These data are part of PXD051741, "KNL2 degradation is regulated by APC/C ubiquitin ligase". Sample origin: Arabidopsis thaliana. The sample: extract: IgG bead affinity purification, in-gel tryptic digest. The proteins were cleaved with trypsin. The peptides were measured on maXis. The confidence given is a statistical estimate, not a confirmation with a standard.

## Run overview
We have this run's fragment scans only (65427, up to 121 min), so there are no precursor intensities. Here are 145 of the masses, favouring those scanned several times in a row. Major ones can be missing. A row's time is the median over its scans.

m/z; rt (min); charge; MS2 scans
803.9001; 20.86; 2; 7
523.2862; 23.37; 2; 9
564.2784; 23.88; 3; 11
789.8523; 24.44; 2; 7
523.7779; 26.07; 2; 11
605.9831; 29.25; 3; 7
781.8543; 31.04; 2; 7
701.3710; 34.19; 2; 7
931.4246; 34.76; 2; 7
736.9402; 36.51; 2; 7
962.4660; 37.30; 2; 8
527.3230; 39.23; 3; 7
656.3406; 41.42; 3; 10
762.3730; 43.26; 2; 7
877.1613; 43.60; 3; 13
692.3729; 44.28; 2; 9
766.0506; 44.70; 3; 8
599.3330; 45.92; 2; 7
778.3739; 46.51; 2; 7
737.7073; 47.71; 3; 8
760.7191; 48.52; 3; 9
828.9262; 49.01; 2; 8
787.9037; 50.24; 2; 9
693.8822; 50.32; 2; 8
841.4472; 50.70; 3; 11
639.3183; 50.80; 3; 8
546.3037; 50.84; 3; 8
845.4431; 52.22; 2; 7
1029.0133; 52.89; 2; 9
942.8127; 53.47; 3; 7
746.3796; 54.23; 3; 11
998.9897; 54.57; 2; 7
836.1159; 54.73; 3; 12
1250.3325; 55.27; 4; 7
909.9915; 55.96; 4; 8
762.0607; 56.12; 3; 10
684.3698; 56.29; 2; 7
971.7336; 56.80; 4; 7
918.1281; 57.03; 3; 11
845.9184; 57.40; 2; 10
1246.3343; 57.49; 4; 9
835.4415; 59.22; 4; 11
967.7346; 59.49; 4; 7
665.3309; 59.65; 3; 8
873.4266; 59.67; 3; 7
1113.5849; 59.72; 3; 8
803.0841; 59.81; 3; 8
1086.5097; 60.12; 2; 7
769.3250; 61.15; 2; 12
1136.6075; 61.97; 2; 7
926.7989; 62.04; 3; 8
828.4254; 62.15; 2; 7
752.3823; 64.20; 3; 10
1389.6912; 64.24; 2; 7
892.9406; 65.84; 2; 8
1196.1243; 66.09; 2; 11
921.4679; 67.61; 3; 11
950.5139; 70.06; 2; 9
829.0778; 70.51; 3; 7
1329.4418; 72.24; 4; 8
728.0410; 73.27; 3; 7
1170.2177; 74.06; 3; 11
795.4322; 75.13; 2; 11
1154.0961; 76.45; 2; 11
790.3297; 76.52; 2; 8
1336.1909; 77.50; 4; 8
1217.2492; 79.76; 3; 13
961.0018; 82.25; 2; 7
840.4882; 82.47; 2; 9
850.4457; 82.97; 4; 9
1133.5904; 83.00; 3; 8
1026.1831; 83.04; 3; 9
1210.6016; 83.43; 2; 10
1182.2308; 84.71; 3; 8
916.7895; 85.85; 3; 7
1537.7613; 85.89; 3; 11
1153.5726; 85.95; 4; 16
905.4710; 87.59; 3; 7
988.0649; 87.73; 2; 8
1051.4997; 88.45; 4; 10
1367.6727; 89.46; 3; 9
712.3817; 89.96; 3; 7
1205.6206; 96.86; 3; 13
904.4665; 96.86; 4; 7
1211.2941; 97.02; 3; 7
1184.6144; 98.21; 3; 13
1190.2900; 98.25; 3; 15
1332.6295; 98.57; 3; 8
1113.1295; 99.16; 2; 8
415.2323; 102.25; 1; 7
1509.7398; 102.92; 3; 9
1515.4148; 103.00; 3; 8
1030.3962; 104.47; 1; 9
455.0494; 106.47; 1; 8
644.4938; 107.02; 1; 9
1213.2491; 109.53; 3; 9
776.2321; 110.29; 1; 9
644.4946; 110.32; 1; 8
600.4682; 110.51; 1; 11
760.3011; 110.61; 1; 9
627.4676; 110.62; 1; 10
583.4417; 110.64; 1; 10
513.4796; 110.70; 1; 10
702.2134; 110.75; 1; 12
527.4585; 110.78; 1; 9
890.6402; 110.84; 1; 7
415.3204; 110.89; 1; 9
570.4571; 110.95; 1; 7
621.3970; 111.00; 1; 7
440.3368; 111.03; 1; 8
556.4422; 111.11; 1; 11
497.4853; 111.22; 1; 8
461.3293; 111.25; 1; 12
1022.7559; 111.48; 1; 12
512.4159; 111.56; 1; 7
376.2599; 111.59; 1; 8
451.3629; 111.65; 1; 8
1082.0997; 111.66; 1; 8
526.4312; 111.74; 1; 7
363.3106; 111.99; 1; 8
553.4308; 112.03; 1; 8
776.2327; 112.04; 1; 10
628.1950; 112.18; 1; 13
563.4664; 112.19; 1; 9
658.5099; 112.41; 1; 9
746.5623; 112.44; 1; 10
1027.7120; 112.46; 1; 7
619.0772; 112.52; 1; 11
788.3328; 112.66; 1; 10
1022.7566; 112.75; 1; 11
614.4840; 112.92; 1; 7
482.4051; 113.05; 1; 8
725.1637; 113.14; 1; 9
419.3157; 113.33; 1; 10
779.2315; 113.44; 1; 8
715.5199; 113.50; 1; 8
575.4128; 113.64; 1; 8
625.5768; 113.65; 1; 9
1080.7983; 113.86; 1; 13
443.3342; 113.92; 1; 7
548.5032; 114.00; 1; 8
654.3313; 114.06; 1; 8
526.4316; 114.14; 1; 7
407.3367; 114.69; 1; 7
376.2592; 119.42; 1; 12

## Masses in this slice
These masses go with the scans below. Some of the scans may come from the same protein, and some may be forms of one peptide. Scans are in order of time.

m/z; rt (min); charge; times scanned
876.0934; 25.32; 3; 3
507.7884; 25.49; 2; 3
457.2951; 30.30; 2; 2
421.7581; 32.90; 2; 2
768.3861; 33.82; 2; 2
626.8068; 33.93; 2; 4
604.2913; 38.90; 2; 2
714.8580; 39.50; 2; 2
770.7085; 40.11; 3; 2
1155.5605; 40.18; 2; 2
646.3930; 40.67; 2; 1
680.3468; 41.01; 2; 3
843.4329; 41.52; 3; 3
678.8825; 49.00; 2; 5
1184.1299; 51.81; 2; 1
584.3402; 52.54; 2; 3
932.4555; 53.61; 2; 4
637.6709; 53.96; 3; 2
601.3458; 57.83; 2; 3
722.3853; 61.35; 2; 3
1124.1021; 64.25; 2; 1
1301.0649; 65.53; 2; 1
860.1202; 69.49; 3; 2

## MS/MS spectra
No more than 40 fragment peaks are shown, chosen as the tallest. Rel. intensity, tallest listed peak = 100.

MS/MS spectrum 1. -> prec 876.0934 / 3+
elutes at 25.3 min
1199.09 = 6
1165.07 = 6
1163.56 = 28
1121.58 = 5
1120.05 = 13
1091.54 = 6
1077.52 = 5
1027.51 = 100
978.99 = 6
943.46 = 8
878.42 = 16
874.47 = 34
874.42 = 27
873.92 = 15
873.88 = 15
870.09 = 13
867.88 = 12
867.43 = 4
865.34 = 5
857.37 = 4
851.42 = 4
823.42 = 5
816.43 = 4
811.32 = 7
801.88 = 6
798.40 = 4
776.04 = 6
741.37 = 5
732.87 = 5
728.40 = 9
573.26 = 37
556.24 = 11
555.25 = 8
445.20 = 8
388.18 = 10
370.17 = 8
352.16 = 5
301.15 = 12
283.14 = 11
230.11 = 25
Proposed sequence: SAAASGQPAGQVLHSTSGGM[+15.9949]SPQVQTR
Conf.: high
From: Transcriptional corepressor LEUNIG (LUG, Q9FUY2)
Peak assignments: b3 (230.11); b4-H2O (283.14); b4 (301.15); b5-H2O (370.17); b5 (388.18); b6 (445.20); b7-H2O (555.25); b7-NH3 (556.24); b7 (573.26); y6 (728.40); y7-NH3 (798.40); precursor-H2O+++ (870.09); y18++ (943.46); y19++ (978.99); y20++ (1027.51); y21++ (1091.54); y22++ (1120.05); b13-NH3 (1121.58); y11 (1163.56); y24++ (1199.09)

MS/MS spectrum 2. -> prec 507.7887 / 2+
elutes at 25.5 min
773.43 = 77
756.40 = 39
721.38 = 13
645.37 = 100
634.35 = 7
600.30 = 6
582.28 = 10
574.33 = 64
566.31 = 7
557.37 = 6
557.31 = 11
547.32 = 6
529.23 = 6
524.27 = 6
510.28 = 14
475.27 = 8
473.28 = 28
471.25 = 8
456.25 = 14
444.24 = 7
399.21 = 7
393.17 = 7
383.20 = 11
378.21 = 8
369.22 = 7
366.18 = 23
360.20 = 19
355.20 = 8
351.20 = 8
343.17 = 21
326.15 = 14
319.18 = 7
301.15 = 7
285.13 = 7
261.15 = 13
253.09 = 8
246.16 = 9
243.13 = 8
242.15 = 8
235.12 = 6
Proposed sequence: AGIQATLNAR
Conf.: very high
From: DNA replication licensing factor MCM6 (MCM6, F4KAB8)
Peak assignments: b3 (242.15); y2 (246.16); y3-NH3 (343.17); y3 (360.20); y7-H2O++ (378.21); y4-NH3 (456.25); y4 (473.28); y5-NH3 (557.31); y5 (574.33); y6 (645.37); y7-NH3 (756.40); y7 (773.43)

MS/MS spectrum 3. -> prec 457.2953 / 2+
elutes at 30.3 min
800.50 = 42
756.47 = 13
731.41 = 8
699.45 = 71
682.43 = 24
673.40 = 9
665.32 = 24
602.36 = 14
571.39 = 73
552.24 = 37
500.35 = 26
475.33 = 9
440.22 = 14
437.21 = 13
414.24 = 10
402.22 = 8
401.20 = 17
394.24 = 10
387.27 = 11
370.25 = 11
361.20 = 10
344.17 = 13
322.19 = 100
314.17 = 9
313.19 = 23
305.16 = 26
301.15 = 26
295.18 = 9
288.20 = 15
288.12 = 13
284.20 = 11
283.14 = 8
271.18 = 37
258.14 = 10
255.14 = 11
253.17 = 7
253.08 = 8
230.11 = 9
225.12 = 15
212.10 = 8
Proposed sequence: ITQALVIR
Conf.: very high
From: DNA replication licensing factor MCM6 (MCM6, F4KAB8)
Peak assignments: y2-NH3 (271.18); int. TQA-H2O (283.14); int. ALV (284.20); y2 (288.20); int. TQA (301.15); int. QAL (313.19); y3-NH3 (370.25); y3 (387.27); b4 (414.24); y4 (500.35); y5 (571.39); y6-NH3 (682.43); y6 (699.45); y7 (800.50)

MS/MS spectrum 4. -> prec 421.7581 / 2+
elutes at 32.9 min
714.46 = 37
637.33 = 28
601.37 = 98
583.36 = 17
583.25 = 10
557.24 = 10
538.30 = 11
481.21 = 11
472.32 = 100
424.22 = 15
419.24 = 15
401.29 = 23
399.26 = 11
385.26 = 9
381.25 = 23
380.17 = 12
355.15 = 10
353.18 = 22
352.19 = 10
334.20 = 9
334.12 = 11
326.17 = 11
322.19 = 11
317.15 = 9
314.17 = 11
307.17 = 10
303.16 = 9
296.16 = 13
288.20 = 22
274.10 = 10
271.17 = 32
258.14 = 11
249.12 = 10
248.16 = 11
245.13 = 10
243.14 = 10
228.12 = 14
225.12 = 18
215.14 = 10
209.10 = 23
Proposed sequence: QLEALIR
Conf.: high
From: DNA replication licensing factor MCM6 (MCM6, F4KAB8)
Peak assignments: b2-NH3 (225.12); y2-NH3 (271.17); y2 (288.20); b3-H2O (353.18); y3 (401.29); b4-H2O (424.22); y4 (472.32); y5-H2O (583.36); y5 (601.37); y6 (714.46)

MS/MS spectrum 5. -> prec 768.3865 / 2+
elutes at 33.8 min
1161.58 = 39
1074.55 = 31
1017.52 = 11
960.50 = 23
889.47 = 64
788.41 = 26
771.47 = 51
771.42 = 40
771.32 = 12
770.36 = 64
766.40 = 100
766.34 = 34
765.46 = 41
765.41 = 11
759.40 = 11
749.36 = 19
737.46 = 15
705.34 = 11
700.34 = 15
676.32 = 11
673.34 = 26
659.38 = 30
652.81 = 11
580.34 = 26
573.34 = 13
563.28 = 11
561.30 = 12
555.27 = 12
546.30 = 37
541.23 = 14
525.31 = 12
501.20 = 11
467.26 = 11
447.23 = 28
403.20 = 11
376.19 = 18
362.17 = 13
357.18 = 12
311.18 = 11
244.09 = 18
Proposed sequence: SSSLSNATEIVASNR
Conf.: very high
From: Putative RNA-binding protein (Q9ZQ53)
Peak assignments: b3-H2O (244.09); b4-H2O (357.18); y3 (376.19); y4 (447.23); y5 (546.30); y6 (659.38); y8 (889.47); y9 (960.50); y10 (1074.55); y11 (1161.58)

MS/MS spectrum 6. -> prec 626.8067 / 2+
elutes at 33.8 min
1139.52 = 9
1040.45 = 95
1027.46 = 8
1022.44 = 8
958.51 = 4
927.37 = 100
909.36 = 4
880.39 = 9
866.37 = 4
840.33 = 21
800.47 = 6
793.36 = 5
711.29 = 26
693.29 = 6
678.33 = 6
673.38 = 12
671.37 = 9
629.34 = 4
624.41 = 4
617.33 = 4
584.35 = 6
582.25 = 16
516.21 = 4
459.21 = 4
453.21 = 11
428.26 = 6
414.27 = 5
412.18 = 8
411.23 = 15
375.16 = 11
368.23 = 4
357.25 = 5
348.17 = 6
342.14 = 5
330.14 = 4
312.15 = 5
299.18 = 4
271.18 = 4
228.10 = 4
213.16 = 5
Proposed sequence: LVISEEEYDR
Conf.: very high
From: DNA replication licensing factor MCM6 (MCM6, F4KAB8)
Peak assignments: b2 (213.16); y3 (453.21); int. ISEE (459.21); y4 (582.25); y5-H2O (693.29); y5 (711.29); y6 (840.33); y7-H2O (909.36); y7 (927.37); y8-H2O (1022.44); y8 (1040.45); y9 (1139.52)

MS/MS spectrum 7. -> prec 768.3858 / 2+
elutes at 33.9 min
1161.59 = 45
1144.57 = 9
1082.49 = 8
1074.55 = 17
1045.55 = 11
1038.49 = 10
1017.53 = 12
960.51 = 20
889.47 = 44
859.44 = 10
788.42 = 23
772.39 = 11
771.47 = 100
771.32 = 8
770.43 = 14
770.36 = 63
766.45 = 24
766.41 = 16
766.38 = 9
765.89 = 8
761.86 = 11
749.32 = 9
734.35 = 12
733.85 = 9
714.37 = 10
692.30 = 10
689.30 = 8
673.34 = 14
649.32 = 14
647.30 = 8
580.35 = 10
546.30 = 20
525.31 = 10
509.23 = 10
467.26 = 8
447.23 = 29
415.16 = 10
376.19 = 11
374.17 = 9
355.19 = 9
Same precursor as scan 5 and at about the same time. Shared peaks include scan 5's y3, y4, y5, y8, y9, y10 and y11.
Proposed sequence: SSSLSNATEIVASNR
Conf.: very high
From: Putative RNA-binding protein (Q9ZQ53)
Peak assignments: y3 (376.19); y4 (447.23); y5 (546.30); b7 (647.30); y7 (788.42); y8 (889.47); y9 (960.51); y10 (1074.55); y11 (1161.59)

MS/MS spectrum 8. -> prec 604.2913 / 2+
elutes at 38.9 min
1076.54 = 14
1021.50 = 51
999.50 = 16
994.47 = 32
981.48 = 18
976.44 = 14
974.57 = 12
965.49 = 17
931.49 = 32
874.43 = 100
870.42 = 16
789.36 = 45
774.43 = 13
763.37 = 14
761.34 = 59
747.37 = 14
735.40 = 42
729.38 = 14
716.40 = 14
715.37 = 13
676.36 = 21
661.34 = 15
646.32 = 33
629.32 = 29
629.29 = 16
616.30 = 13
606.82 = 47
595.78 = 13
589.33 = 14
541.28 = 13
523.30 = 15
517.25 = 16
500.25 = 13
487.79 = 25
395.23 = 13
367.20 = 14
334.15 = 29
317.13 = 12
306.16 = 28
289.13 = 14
Proposed sequence: WFIDQQNEK
Conf.: very high
From: DNA replication licensing factor MCM6 (MCM6, F4KAB8)
Peak assignments: a2 (306.16); b2 (334.15); y4-H2O (500.25); precursor-NH3++ (595.78); y5-NH3 (629.29); y5 (646.32); y6 (761.34); y7 (874.43); y8 (1021.50)

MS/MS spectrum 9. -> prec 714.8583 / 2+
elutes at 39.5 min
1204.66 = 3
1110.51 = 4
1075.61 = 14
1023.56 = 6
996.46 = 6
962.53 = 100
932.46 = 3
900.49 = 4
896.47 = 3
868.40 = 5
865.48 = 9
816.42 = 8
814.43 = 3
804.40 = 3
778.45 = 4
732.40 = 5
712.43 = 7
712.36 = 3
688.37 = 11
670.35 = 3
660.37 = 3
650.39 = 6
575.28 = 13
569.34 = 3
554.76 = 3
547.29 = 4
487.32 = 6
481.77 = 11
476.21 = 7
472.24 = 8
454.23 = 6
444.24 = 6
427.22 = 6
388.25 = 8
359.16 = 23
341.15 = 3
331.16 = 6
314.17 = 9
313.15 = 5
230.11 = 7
Proposed sequence: ANVTSFSGYLNQK
Conf.: low
From: hypothetical protein (AT9943_LOCUS12690, A0A7G2EQ32), if the peptide is right
Peak assignments: y12-H2O++ (670.35)

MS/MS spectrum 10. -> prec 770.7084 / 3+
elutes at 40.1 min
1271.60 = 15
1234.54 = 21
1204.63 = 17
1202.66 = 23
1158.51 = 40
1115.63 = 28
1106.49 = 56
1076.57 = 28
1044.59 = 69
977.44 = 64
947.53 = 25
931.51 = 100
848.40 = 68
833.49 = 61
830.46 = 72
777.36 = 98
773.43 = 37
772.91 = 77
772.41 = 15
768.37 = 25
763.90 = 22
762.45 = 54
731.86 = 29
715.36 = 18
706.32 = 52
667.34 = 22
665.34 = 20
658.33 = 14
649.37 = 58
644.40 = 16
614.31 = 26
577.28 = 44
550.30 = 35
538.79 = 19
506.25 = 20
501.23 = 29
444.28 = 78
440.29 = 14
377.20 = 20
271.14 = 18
Proposed sequence: EGHLIVLANEQEEAAEAEETK
Conf.: very high
From: DNA replication licensing factor MCM6 (MCM6, F4KAB8)
Peak assignments: y3 (377.20); y4 (506.25); b10++ (538.79); b5 (550.30); y5 (577.28); b6 (649.37); b12-H2O++ (658.33); b12++ (667.34); y6 (706.32); b13++ (731.86); b7 (762.45); y7 (777.36); b8 (833.49); y8 (848.40); b9 (947.53); y9 (977.44); b10 (1076.57); y10 (1106.49); b11 (1204.63); y11 (1234.54)

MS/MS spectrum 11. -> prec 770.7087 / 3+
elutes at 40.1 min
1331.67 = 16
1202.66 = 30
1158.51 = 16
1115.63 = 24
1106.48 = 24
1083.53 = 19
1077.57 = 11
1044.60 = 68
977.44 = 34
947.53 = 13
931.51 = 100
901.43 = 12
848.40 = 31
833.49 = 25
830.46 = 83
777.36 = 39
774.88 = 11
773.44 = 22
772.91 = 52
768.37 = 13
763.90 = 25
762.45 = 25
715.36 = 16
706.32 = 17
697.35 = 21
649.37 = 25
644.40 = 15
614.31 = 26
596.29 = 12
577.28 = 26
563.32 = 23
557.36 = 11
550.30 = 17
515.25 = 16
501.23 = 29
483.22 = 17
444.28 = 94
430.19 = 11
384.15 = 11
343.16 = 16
Same precursor as scan 10 and at about the same time. Shared peaks include that scan's b8, b9, y5, y6, y7, y8, y9 and y10.
Proposed sequence: EGHLIVLANEQEEAAEAEETK
Conf.: very high
From: DNA replication licensing factor MCM6 (MCM6, F4KAB8)
Peak assignments: int. AAEA (343.16); b5 (550.30); y5 (577.28); b6 (649.37); y6 (706.32); b7 (762.45); y7 (777.36); b8 (833.49); y8 (848.40); b9 (947.53); y9 (977.44); y10 (1106.48)

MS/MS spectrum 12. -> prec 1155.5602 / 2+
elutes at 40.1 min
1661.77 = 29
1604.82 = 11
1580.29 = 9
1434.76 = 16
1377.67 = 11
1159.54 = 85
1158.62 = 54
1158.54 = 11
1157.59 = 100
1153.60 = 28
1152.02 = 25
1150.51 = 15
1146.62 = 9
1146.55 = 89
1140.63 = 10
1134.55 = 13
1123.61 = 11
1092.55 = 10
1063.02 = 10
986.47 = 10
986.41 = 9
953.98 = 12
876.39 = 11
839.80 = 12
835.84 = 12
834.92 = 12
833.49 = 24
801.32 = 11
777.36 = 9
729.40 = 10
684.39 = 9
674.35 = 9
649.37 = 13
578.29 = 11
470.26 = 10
The same neutral mass as scan 11, in a different charge state and at about the same time. Recurring here: that scan's b6, b8 and y7.
Proposed sequence: EGHLIVLANEQEEAAEAEETK
Conf.: low
From: DNA replication licensing factor MCM6 (MCM6, F4KAB8), if the peptide is right
Peak assignments: b6 (649.37); y7 (777.36); b8 (833.49); precursor-H2O++ (1146.55); b15 (1604.82); y15 (1661.77)

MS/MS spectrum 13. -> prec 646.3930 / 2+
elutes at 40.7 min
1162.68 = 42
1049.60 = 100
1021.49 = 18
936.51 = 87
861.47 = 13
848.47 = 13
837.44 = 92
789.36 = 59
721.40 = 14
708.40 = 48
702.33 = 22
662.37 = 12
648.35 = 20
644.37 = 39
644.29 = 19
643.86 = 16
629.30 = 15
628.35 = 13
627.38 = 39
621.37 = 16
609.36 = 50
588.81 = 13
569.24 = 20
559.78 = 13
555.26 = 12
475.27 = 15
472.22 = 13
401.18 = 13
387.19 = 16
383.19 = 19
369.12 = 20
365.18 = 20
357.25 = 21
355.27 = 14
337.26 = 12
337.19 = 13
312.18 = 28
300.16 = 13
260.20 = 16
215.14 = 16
Proposed sequence: KLLVESYVALR via the M+1 peak
Conf.: very high
From: DNA replication licensing factor MCM6 (MCM6, F4KAB8)
Peak assignments: b3-H2O (337.26); b3 (355.27); y5 (621.37); y6 (708.40); y7 (837.44); y8 (936.51); y9 (1049.60); y10 (1162.68)

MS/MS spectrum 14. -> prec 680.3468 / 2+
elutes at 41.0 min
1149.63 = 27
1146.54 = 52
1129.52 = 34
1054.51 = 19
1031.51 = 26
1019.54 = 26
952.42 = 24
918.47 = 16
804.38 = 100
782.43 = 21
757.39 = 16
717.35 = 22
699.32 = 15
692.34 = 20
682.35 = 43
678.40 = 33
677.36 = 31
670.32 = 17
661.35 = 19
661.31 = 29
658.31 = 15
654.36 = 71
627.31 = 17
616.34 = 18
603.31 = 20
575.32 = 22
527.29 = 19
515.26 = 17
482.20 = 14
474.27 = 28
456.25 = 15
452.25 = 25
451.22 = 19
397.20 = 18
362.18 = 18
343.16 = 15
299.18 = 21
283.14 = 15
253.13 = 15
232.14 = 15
Proposed sequence: LVDNLSNELEGR via the M+1 peak
Conf.: high
From: hypothetical protein (AT9943_LOCUS12690, A0A7G2EQ32)
Peak assignments: y2 (232.14); int. DNL (343.16); y4-H2O (456.25); y4 (474.27); y5 (603.31); y6 (717.35); y7 (804.38); y9 (1031.51); y10-NH3 (1129.52); y10 (1146.54)

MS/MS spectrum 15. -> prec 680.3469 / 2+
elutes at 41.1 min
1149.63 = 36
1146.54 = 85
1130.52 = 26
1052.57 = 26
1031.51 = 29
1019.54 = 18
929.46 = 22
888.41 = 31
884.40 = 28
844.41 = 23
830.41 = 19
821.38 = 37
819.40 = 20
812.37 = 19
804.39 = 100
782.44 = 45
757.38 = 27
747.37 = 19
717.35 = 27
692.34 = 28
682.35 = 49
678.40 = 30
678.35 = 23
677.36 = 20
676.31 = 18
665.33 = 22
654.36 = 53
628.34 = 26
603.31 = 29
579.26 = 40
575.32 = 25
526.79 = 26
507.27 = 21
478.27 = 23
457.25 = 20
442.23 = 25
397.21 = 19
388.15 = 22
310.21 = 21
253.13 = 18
Proposed sequence: LVDNLSNELEGR via the M+1 peak
Conf.: high
From: hypothetical protein (AT9943_LOCUS12690, A0A7G2EQ32)
Peak assignments: b4 (442.23); y5 (603.31); y6 (717.35); y7 (804.39); y9 (1031.51); y10 (1146.54)

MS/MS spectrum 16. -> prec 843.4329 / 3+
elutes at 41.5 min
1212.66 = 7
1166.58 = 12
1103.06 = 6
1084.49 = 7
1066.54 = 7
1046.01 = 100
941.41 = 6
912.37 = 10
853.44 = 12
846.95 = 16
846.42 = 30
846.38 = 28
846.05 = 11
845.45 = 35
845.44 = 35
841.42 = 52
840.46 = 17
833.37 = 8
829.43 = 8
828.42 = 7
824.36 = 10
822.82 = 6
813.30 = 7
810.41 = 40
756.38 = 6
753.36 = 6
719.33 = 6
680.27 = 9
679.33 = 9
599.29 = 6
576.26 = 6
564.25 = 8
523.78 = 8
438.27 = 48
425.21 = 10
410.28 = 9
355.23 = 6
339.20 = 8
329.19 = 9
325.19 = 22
Proposed sequence: VPQIPSQVQTQQEYETFPRPR
Conf.: low
From: N-alpha-acetyltransferase MAK3 (MAK3, O80438), if the peptide is right
Peak assignments: b3 (325.19); int. PQI (339.20); a4 (410.28); b4 (438.27); y20+++ (810.41); y17++ (1046.01); y19++ (1166.58)

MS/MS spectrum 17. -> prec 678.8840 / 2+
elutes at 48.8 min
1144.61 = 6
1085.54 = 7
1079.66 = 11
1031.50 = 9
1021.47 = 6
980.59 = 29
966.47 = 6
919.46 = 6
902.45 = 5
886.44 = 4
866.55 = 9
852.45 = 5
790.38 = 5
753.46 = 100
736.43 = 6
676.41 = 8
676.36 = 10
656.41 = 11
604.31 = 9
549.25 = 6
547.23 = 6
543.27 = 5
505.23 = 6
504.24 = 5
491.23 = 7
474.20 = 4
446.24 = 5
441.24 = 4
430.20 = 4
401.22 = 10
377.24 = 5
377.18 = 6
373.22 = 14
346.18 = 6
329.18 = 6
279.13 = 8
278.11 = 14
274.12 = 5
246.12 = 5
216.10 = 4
Proposed sequence: YNVNLPPAILSR
Conf.: high
From: DNA replication licensing factor MCM6 (MCM6, F4KAB8)
Peak assignments: b2 (278.11); b3 (377.18); y7++ (377.24); int. NVNL (441.24); b4-NH3 (474.20); b4 (491.23); b5 (604.31); y6 (656.41); y7-NH3 (736.43); y7 (753.46); y8 (866.55); y9 (980.59); y10 (1079.66)

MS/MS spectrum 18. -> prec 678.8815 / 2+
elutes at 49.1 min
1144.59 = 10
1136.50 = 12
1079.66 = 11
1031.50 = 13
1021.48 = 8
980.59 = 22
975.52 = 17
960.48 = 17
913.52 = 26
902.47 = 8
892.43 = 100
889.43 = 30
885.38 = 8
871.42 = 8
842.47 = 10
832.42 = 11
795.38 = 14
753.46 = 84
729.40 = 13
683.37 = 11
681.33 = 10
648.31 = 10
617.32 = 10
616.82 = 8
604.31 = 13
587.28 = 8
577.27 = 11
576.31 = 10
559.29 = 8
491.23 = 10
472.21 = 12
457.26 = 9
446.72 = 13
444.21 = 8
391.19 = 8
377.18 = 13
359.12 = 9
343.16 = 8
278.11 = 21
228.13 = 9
The same precursor as scan 17 and at about the same time. Shared peaks include that scan's b2, b3, b4, b5, y7, y9 and y10.
Proposed sequence: YNVNLPPAILSR
Conf.: high
From: DNA replication licensing factor MCM6 (MCM6, F4KAB8)
Peak assignments: b2 (278.11); b3 (377.18); b4 (491.23); b5-NH3 (587.28); b5 (604.31); y7 (753.46); y9 (980.59); y10 (1079.66)

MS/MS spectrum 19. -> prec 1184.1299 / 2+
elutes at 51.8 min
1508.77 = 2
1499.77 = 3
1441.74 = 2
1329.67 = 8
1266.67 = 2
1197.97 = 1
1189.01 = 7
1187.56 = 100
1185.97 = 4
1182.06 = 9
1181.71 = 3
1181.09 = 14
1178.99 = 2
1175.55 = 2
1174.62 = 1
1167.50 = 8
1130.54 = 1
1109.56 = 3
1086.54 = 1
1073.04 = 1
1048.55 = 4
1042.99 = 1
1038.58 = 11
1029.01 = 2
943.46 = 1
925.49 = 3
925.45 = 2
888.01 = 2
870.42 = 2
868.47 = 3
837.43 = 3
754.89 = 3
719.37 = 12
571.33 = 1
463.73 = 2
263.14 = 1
Proposed sequence: TAVPEGSLIGIPGSNQGSNNLTLK
Conf.: low
From: Transcriptional corepressor LEUNIG (LUG, Q9FUY2), if the peptide is right
Peak assignments: b9 (868.47); b10 (925.49); b11 (1038.58); y21++ (1048.55); y13 (1329.67); y15 (1499.77)

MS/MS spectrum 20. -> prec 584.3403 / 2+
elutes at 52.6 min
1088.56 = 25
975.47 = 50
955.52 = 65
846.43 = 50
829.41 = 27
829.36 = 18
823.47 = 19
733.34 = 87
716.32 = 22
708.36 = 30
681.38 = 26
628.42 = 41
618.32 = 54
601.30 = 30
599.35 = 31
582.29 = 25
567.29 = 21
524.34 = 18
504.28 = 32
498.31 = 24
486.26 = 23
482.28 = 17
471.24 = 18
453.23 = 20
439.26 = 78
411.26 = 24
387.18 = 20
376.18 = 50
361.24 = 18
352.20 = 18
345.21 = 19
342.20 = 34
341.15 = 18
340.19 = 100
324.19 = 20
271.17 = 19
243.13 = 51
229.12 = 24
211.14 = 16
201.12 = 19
Proposed sequence: LDGGILLDVPR
Conf.: moderate
From: FBD domain-containing protein (AN1_LOCUS17572, A0A654FMQ9), if the peptide is right
Peak assignments: a2 (201.12); b2 (229.12); y4 (486.26); y5 (599.35)

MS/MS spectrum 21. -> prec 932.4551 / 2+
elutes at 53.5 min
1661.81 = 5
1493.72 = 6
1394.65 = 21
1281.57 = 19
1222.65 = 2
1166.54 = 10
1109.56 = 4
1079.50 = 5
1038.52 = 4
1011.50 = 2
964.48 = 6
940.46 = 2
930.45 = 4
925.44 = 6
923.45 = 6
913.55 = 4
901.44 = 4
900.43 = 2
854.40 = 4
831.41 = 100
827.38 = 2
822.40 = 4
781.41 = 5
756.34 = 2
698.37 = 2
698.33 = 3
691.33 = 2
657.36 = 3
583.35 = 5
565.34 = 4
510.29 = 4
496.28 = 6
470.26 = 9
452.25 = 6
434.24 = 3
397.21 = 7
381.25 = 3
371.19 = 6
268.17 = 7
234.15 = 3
Proposed sequence: unidentified

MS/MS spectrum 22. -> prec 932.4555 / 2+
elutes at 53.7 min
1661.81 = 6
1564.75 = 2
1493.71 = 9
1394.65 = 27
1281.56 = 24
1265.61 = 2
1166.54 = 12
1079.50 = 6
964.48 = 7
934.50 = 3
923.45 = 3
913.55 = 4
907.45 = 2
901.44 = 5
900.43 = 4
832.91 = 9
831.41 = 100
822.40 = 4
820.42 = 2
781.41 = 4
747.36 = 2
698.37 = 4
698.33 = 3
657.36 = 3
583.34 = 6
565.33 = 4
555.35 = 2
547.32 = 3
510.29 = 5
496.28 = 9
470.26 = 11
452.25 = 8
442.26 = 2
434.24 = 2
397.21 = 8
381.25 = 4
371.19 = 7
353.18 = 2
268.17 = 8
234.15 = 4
Proposed sequence: none found

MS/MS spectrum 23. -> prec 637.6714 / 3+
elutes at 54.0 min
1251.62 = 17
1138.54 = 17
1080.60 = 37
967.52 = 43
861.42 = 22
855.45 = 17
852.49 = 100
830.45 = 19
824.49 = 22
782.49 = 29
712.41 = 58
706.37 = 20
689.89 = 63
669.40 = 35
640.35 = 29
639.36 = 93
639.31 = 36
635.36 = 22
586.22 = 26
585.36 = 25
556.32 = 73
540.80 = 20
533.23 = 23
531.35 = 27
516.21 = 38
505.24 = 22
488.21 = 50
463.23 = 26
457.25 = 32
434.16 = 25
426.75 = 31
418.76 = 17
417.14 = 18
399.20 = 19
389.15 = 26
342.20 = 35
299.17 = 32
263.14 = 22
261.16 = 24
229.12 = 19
Proposed sequence: FGDNVGQLLDPSHASILK
Conf.: high
From: Transcriptional corepressor LEUNIG (LUG, Q9FUY2)
Peak assignments: int. GQL (299.17); int. LLD (342.20); int. NVGQ (399.20); b4-NH3 (417.14); y8++ (426.75); b4 (434.16); a5 (505.24); b5-NH3 (516.21); y5 (531.35); b5 (533.23); y10++ (540.80); y13++ (689.89); y8 (852.49); y9 (967.52); y10 (1080.60); b11-H2O (1138.54)

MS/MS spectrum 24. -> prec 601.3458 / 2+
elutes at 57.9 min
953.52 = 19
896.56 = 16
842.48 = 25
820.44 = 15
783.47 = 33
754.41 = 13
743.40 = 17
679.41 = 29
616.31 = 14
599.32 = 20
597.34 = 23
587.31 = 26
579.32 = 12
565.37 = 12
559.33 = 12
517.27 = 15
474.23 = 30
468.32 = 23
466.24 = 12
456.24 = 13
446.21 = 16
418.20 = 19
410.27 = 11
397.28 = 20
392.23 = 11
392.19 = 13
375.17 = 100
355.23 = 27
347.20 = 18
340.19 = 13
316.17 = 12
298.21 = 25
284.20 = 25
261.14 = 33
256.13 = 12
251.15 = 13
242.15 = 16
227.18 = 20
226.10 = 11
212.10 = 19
Proposed sequence: ILAVAPNYVIE
Conf.: very high
From: DNA replication licensing factor MCM6 (MCM6, F4KAB8)
Peak assignments: b2 (227.18); y2 (261.14); int. LAV (284.20); b3 (298.21); int. LAVA (355.23); int. PNY (375.17); b4 (397.28); int. APNY (446.21); b5 (468.32); int. PNYV (474.23); b6 (565.37); b7 (679.41); b8 (842.48)

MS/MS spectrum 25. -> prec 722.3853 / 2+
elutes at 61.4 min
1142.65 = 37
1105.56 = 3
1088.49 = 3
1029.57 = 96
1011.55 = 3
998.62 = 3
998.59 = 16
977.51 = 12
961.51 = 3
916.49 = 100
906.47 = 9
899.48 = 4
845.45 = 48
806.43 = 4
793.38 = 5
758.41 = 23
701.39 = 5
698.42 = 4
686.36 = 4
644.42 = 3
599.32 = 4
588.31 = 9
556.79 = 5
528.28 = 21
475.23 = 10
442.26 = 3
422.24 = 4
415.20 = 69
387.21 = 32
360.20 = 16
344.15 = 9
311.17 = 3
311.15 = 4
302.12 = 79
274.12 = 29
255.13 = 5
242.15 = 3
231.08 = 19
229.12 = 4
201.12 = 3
Proposed sequence: [+42.0106]-MAGLLAWAADVVGK
Conf.: high
From: Uncharacterized protein (AXX17_At5g15450, A0A178UCG8)
Peak assignments: int. AGL (242.15); a3 (274.12); b3 (302.12); a4 (387.21); b4 (415.20); b5 (528.28); b6 (599.32); y8 (845.45); y9 (916.49); y10-H2O (1011.55); y10 (1029.57); y11 (1142.65)

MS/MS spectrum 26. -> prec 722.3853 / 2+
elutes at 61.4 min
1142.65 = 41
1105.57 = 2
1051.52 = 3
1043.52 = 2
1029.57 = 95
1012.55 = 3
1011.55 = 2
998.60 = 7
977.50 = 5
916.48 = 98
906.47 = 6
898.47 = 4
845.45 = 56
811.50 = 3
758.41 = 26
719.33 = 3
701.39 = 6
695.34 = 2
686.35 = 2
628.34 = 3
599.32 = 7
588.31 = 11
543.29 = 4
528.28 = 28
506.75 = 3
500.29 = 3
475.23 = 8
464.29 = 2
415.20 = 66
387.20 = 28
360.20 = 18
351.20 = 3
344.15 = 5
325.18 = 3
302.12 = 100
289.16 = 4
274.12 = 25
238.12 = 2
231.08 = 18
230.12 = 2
The same precursor as scan 25 and at about the same time. Shared peaks include that scan's b3, b4, b5, b6, y8, y9, y10 and y11.
Proposed sequence: [+42.0106]-MAGLLAWAADVVGK
Conf.: high
From: Uncharacterized protein (AXX17_At5g15450, A0A178UCG8)
Peak assignments: a3 (274.12); b3 (302.12); a4 (387.20); b4 (415.20); a5 (500.29); b5 (528.28); b6 (599.32); y8 (845.45); y9-H2O (898.47); y9 (916.48); y10-H2O (1011.55); y10-H2O M+1 (1012.55); y10 (1029.57); y11 (1142.65)

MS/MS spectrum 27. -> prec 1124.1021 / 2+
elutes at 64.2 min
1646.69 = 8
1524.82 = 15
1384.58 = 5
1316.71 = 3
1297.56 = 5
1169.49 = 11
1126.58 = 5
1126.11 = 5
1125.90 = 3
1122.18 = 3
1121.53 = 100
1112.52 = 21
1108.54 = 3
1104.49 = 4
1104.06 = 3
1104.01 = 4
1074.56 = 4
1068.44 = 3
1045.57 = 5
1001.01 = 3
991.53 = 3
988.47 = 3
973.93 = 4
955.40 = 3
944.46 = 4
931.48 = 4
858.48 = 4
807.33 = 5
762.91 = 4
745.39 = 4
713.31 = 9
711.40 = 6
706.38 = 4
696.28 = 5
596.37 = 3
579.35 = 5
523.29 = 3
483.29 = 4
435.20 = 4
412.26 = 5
Proposed sequence: YLAASSANLVNVLDVETQAIR
Conf.: low
From: Transcriptional corepressor LEUNIG (LUG, Q9FUY2), if the peptide is right
Peak assignments: y8 (931.48); b13 (1316.71)

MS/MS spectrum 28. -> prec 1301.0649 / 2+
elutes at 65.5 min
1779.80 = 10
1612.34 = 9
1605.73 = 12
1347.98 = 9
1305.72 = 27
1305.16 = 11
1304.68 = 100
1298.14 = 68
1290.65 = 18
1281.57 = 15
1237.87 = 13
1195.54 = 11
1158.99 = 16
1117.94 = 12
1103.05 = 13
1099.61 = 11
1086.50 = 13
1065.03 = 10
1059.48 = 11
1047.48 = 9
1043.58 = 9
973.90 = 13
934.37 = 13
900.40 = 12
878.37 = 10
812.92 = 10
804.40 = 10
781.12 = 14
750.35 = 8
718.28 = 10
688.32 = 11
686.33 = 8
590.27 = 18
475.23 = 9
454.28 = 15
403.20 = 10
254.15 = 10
Proposed sequence: FVEDGSLDDNVESFLSQEDGDQR
Conf.: low
From: Transcriptional corepressor LEUNIG (LUG, Q9FUY2), if the peptide is right
Peak assignments: y4 (475.23); y8 (934.37); y9 (1047.48); y11 (1281.57); y14-H2O (1605.73)

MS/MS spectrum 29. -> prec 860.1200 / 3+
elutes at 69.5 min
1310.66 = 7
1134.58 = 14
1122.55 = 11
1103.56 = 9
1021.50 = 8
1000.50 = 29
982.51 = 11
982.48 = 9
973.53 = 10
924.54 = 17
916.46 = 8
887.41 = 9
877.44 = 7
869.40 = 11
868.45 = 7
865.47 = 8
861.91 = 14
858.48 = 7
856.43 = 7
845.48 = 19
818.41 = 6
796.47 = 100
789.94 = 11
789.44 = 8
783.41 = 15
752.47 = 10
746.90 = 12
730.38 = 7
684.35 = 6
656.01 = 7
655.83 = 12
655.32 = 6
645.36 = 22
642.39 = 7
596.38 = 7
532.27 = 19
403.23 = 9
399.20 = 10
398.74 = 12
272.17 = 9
Proposed sequence: DGLGSSVGDVLPNVGSSLQPGGSLLPR
Conf.: high
From: Transcriptional corepressor LEUNIG (LUG, Q9FUY2)
Peak assignments: y2 (272.17); y8++ (398.74); y6 (642.39); b8-H2O (655.32); y16++ (789.94); y8 (796.47); b10-H2O (869.40); b10 (887.41); y9 (924.54); y20-NH3++ (973.53); b11-H2O (982.48); b11 (1000.50); b14 (1310.66)

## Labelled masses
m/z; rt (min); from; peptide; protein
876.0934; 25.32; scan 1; SAAASGQPAGQVLHSTSGGM[+15.9949]SPQVQTR; LUG
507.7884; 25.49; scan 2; AGIQATLNAR; MCM6
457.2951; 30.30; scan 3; ITQALVIR; MCM6
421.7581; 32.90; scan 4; QLEALIR; MCM6
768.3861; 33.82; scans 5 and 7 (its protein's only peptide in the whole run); SSSLSNATEIVASNR; Putative RNA-binding protein (Q9ZQ53) (rests on one peptide)
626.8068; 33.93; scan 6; LVISEEEYDR; MCM6
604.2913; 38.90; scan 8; WFIDQQNEK; MCM6
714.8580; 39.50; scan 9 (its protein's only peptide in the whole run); ANVTSFSGYLNQK (uncertain); hypothetical protein (A0A7G2EQ32), if the peptide is right (rests on one peptide)
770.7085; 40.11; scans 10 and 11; EGHLIVLANEQEEAAEAEETK; MCM6
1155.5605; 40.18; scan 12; EGHLIVLANEQEEAAEAEETK (uncertain); MCM6, if the peptide is right
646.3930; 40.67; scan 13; KLLVESYVALR via the M+1 peak; MCM6
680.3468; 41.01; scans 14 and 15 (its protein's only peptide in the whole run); LVDNLSNELEGR via the M+1 peak; hypothetical protein (A0A7G2EQ32) (rests on one peptide)
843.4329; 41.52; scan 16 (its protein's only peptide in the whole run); VPQIPSQVQTQQEYETFPRPR (uncertain); MAK3, if the peptide is right (rests on one peptide)
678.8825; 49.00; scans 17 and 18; YNVNLPPAILSR; MCM6
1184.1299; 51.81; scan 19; TAVPEGSLIGIPGSNQGSNNLTLK (uncertain); LUG, if the peptide is right
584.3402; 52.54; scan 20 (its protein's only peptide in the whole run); LDGGILLDVPR (uncertain); FBD domain-containing protein (A0A654FMQ9), if the peptide is right (rests on one peptide)
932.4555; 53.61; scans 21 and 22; no label; -
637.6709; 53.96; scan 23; FGDNVGQLLDPSHASILK; LUG
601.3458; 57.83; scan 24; ILAVAPNYVIE; MCM6
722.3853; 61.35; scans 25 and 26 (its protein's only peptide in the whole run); [+42.0106]-MAGLLAWAADVVGK; Uncharacterized protein (A0A178UCG8) (rests on one peptide)
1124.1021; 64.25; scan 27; YLAASSANLVNVLDVETQAIR (uncertain); LUG, if the peptide is right
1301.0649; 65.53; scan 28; FVEDGSLDDNVESFLSQEDGDQR (uncertain); LUG, if the peptide is right
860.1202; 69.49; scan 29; DGLGSSVGDVLPNVGSSLQPGGSLLPR; LUG

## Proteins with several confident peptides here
- Scans 1, 23 and 29: 3 peptides of Transcriptional corepressor LEUNIG (LUG, Q9FUY2). These scans cover residues 244-288 and 408-434 of its 931 residues. Scans 19, 27 and 28 may belong here too.
- Scans 2, 3, 4, 6, 8, 10, 11, 13, 17, 18 and 24: 9 peptides of DNA replication licensing factor MCM6 (MCM6, F4KAB8). These scans cover residues 486-495, 517-528, 591-601, 619-625, 713-730, 756-764, 791-811 and 821-831 of its 831 residues. Scan 12 may belong here too.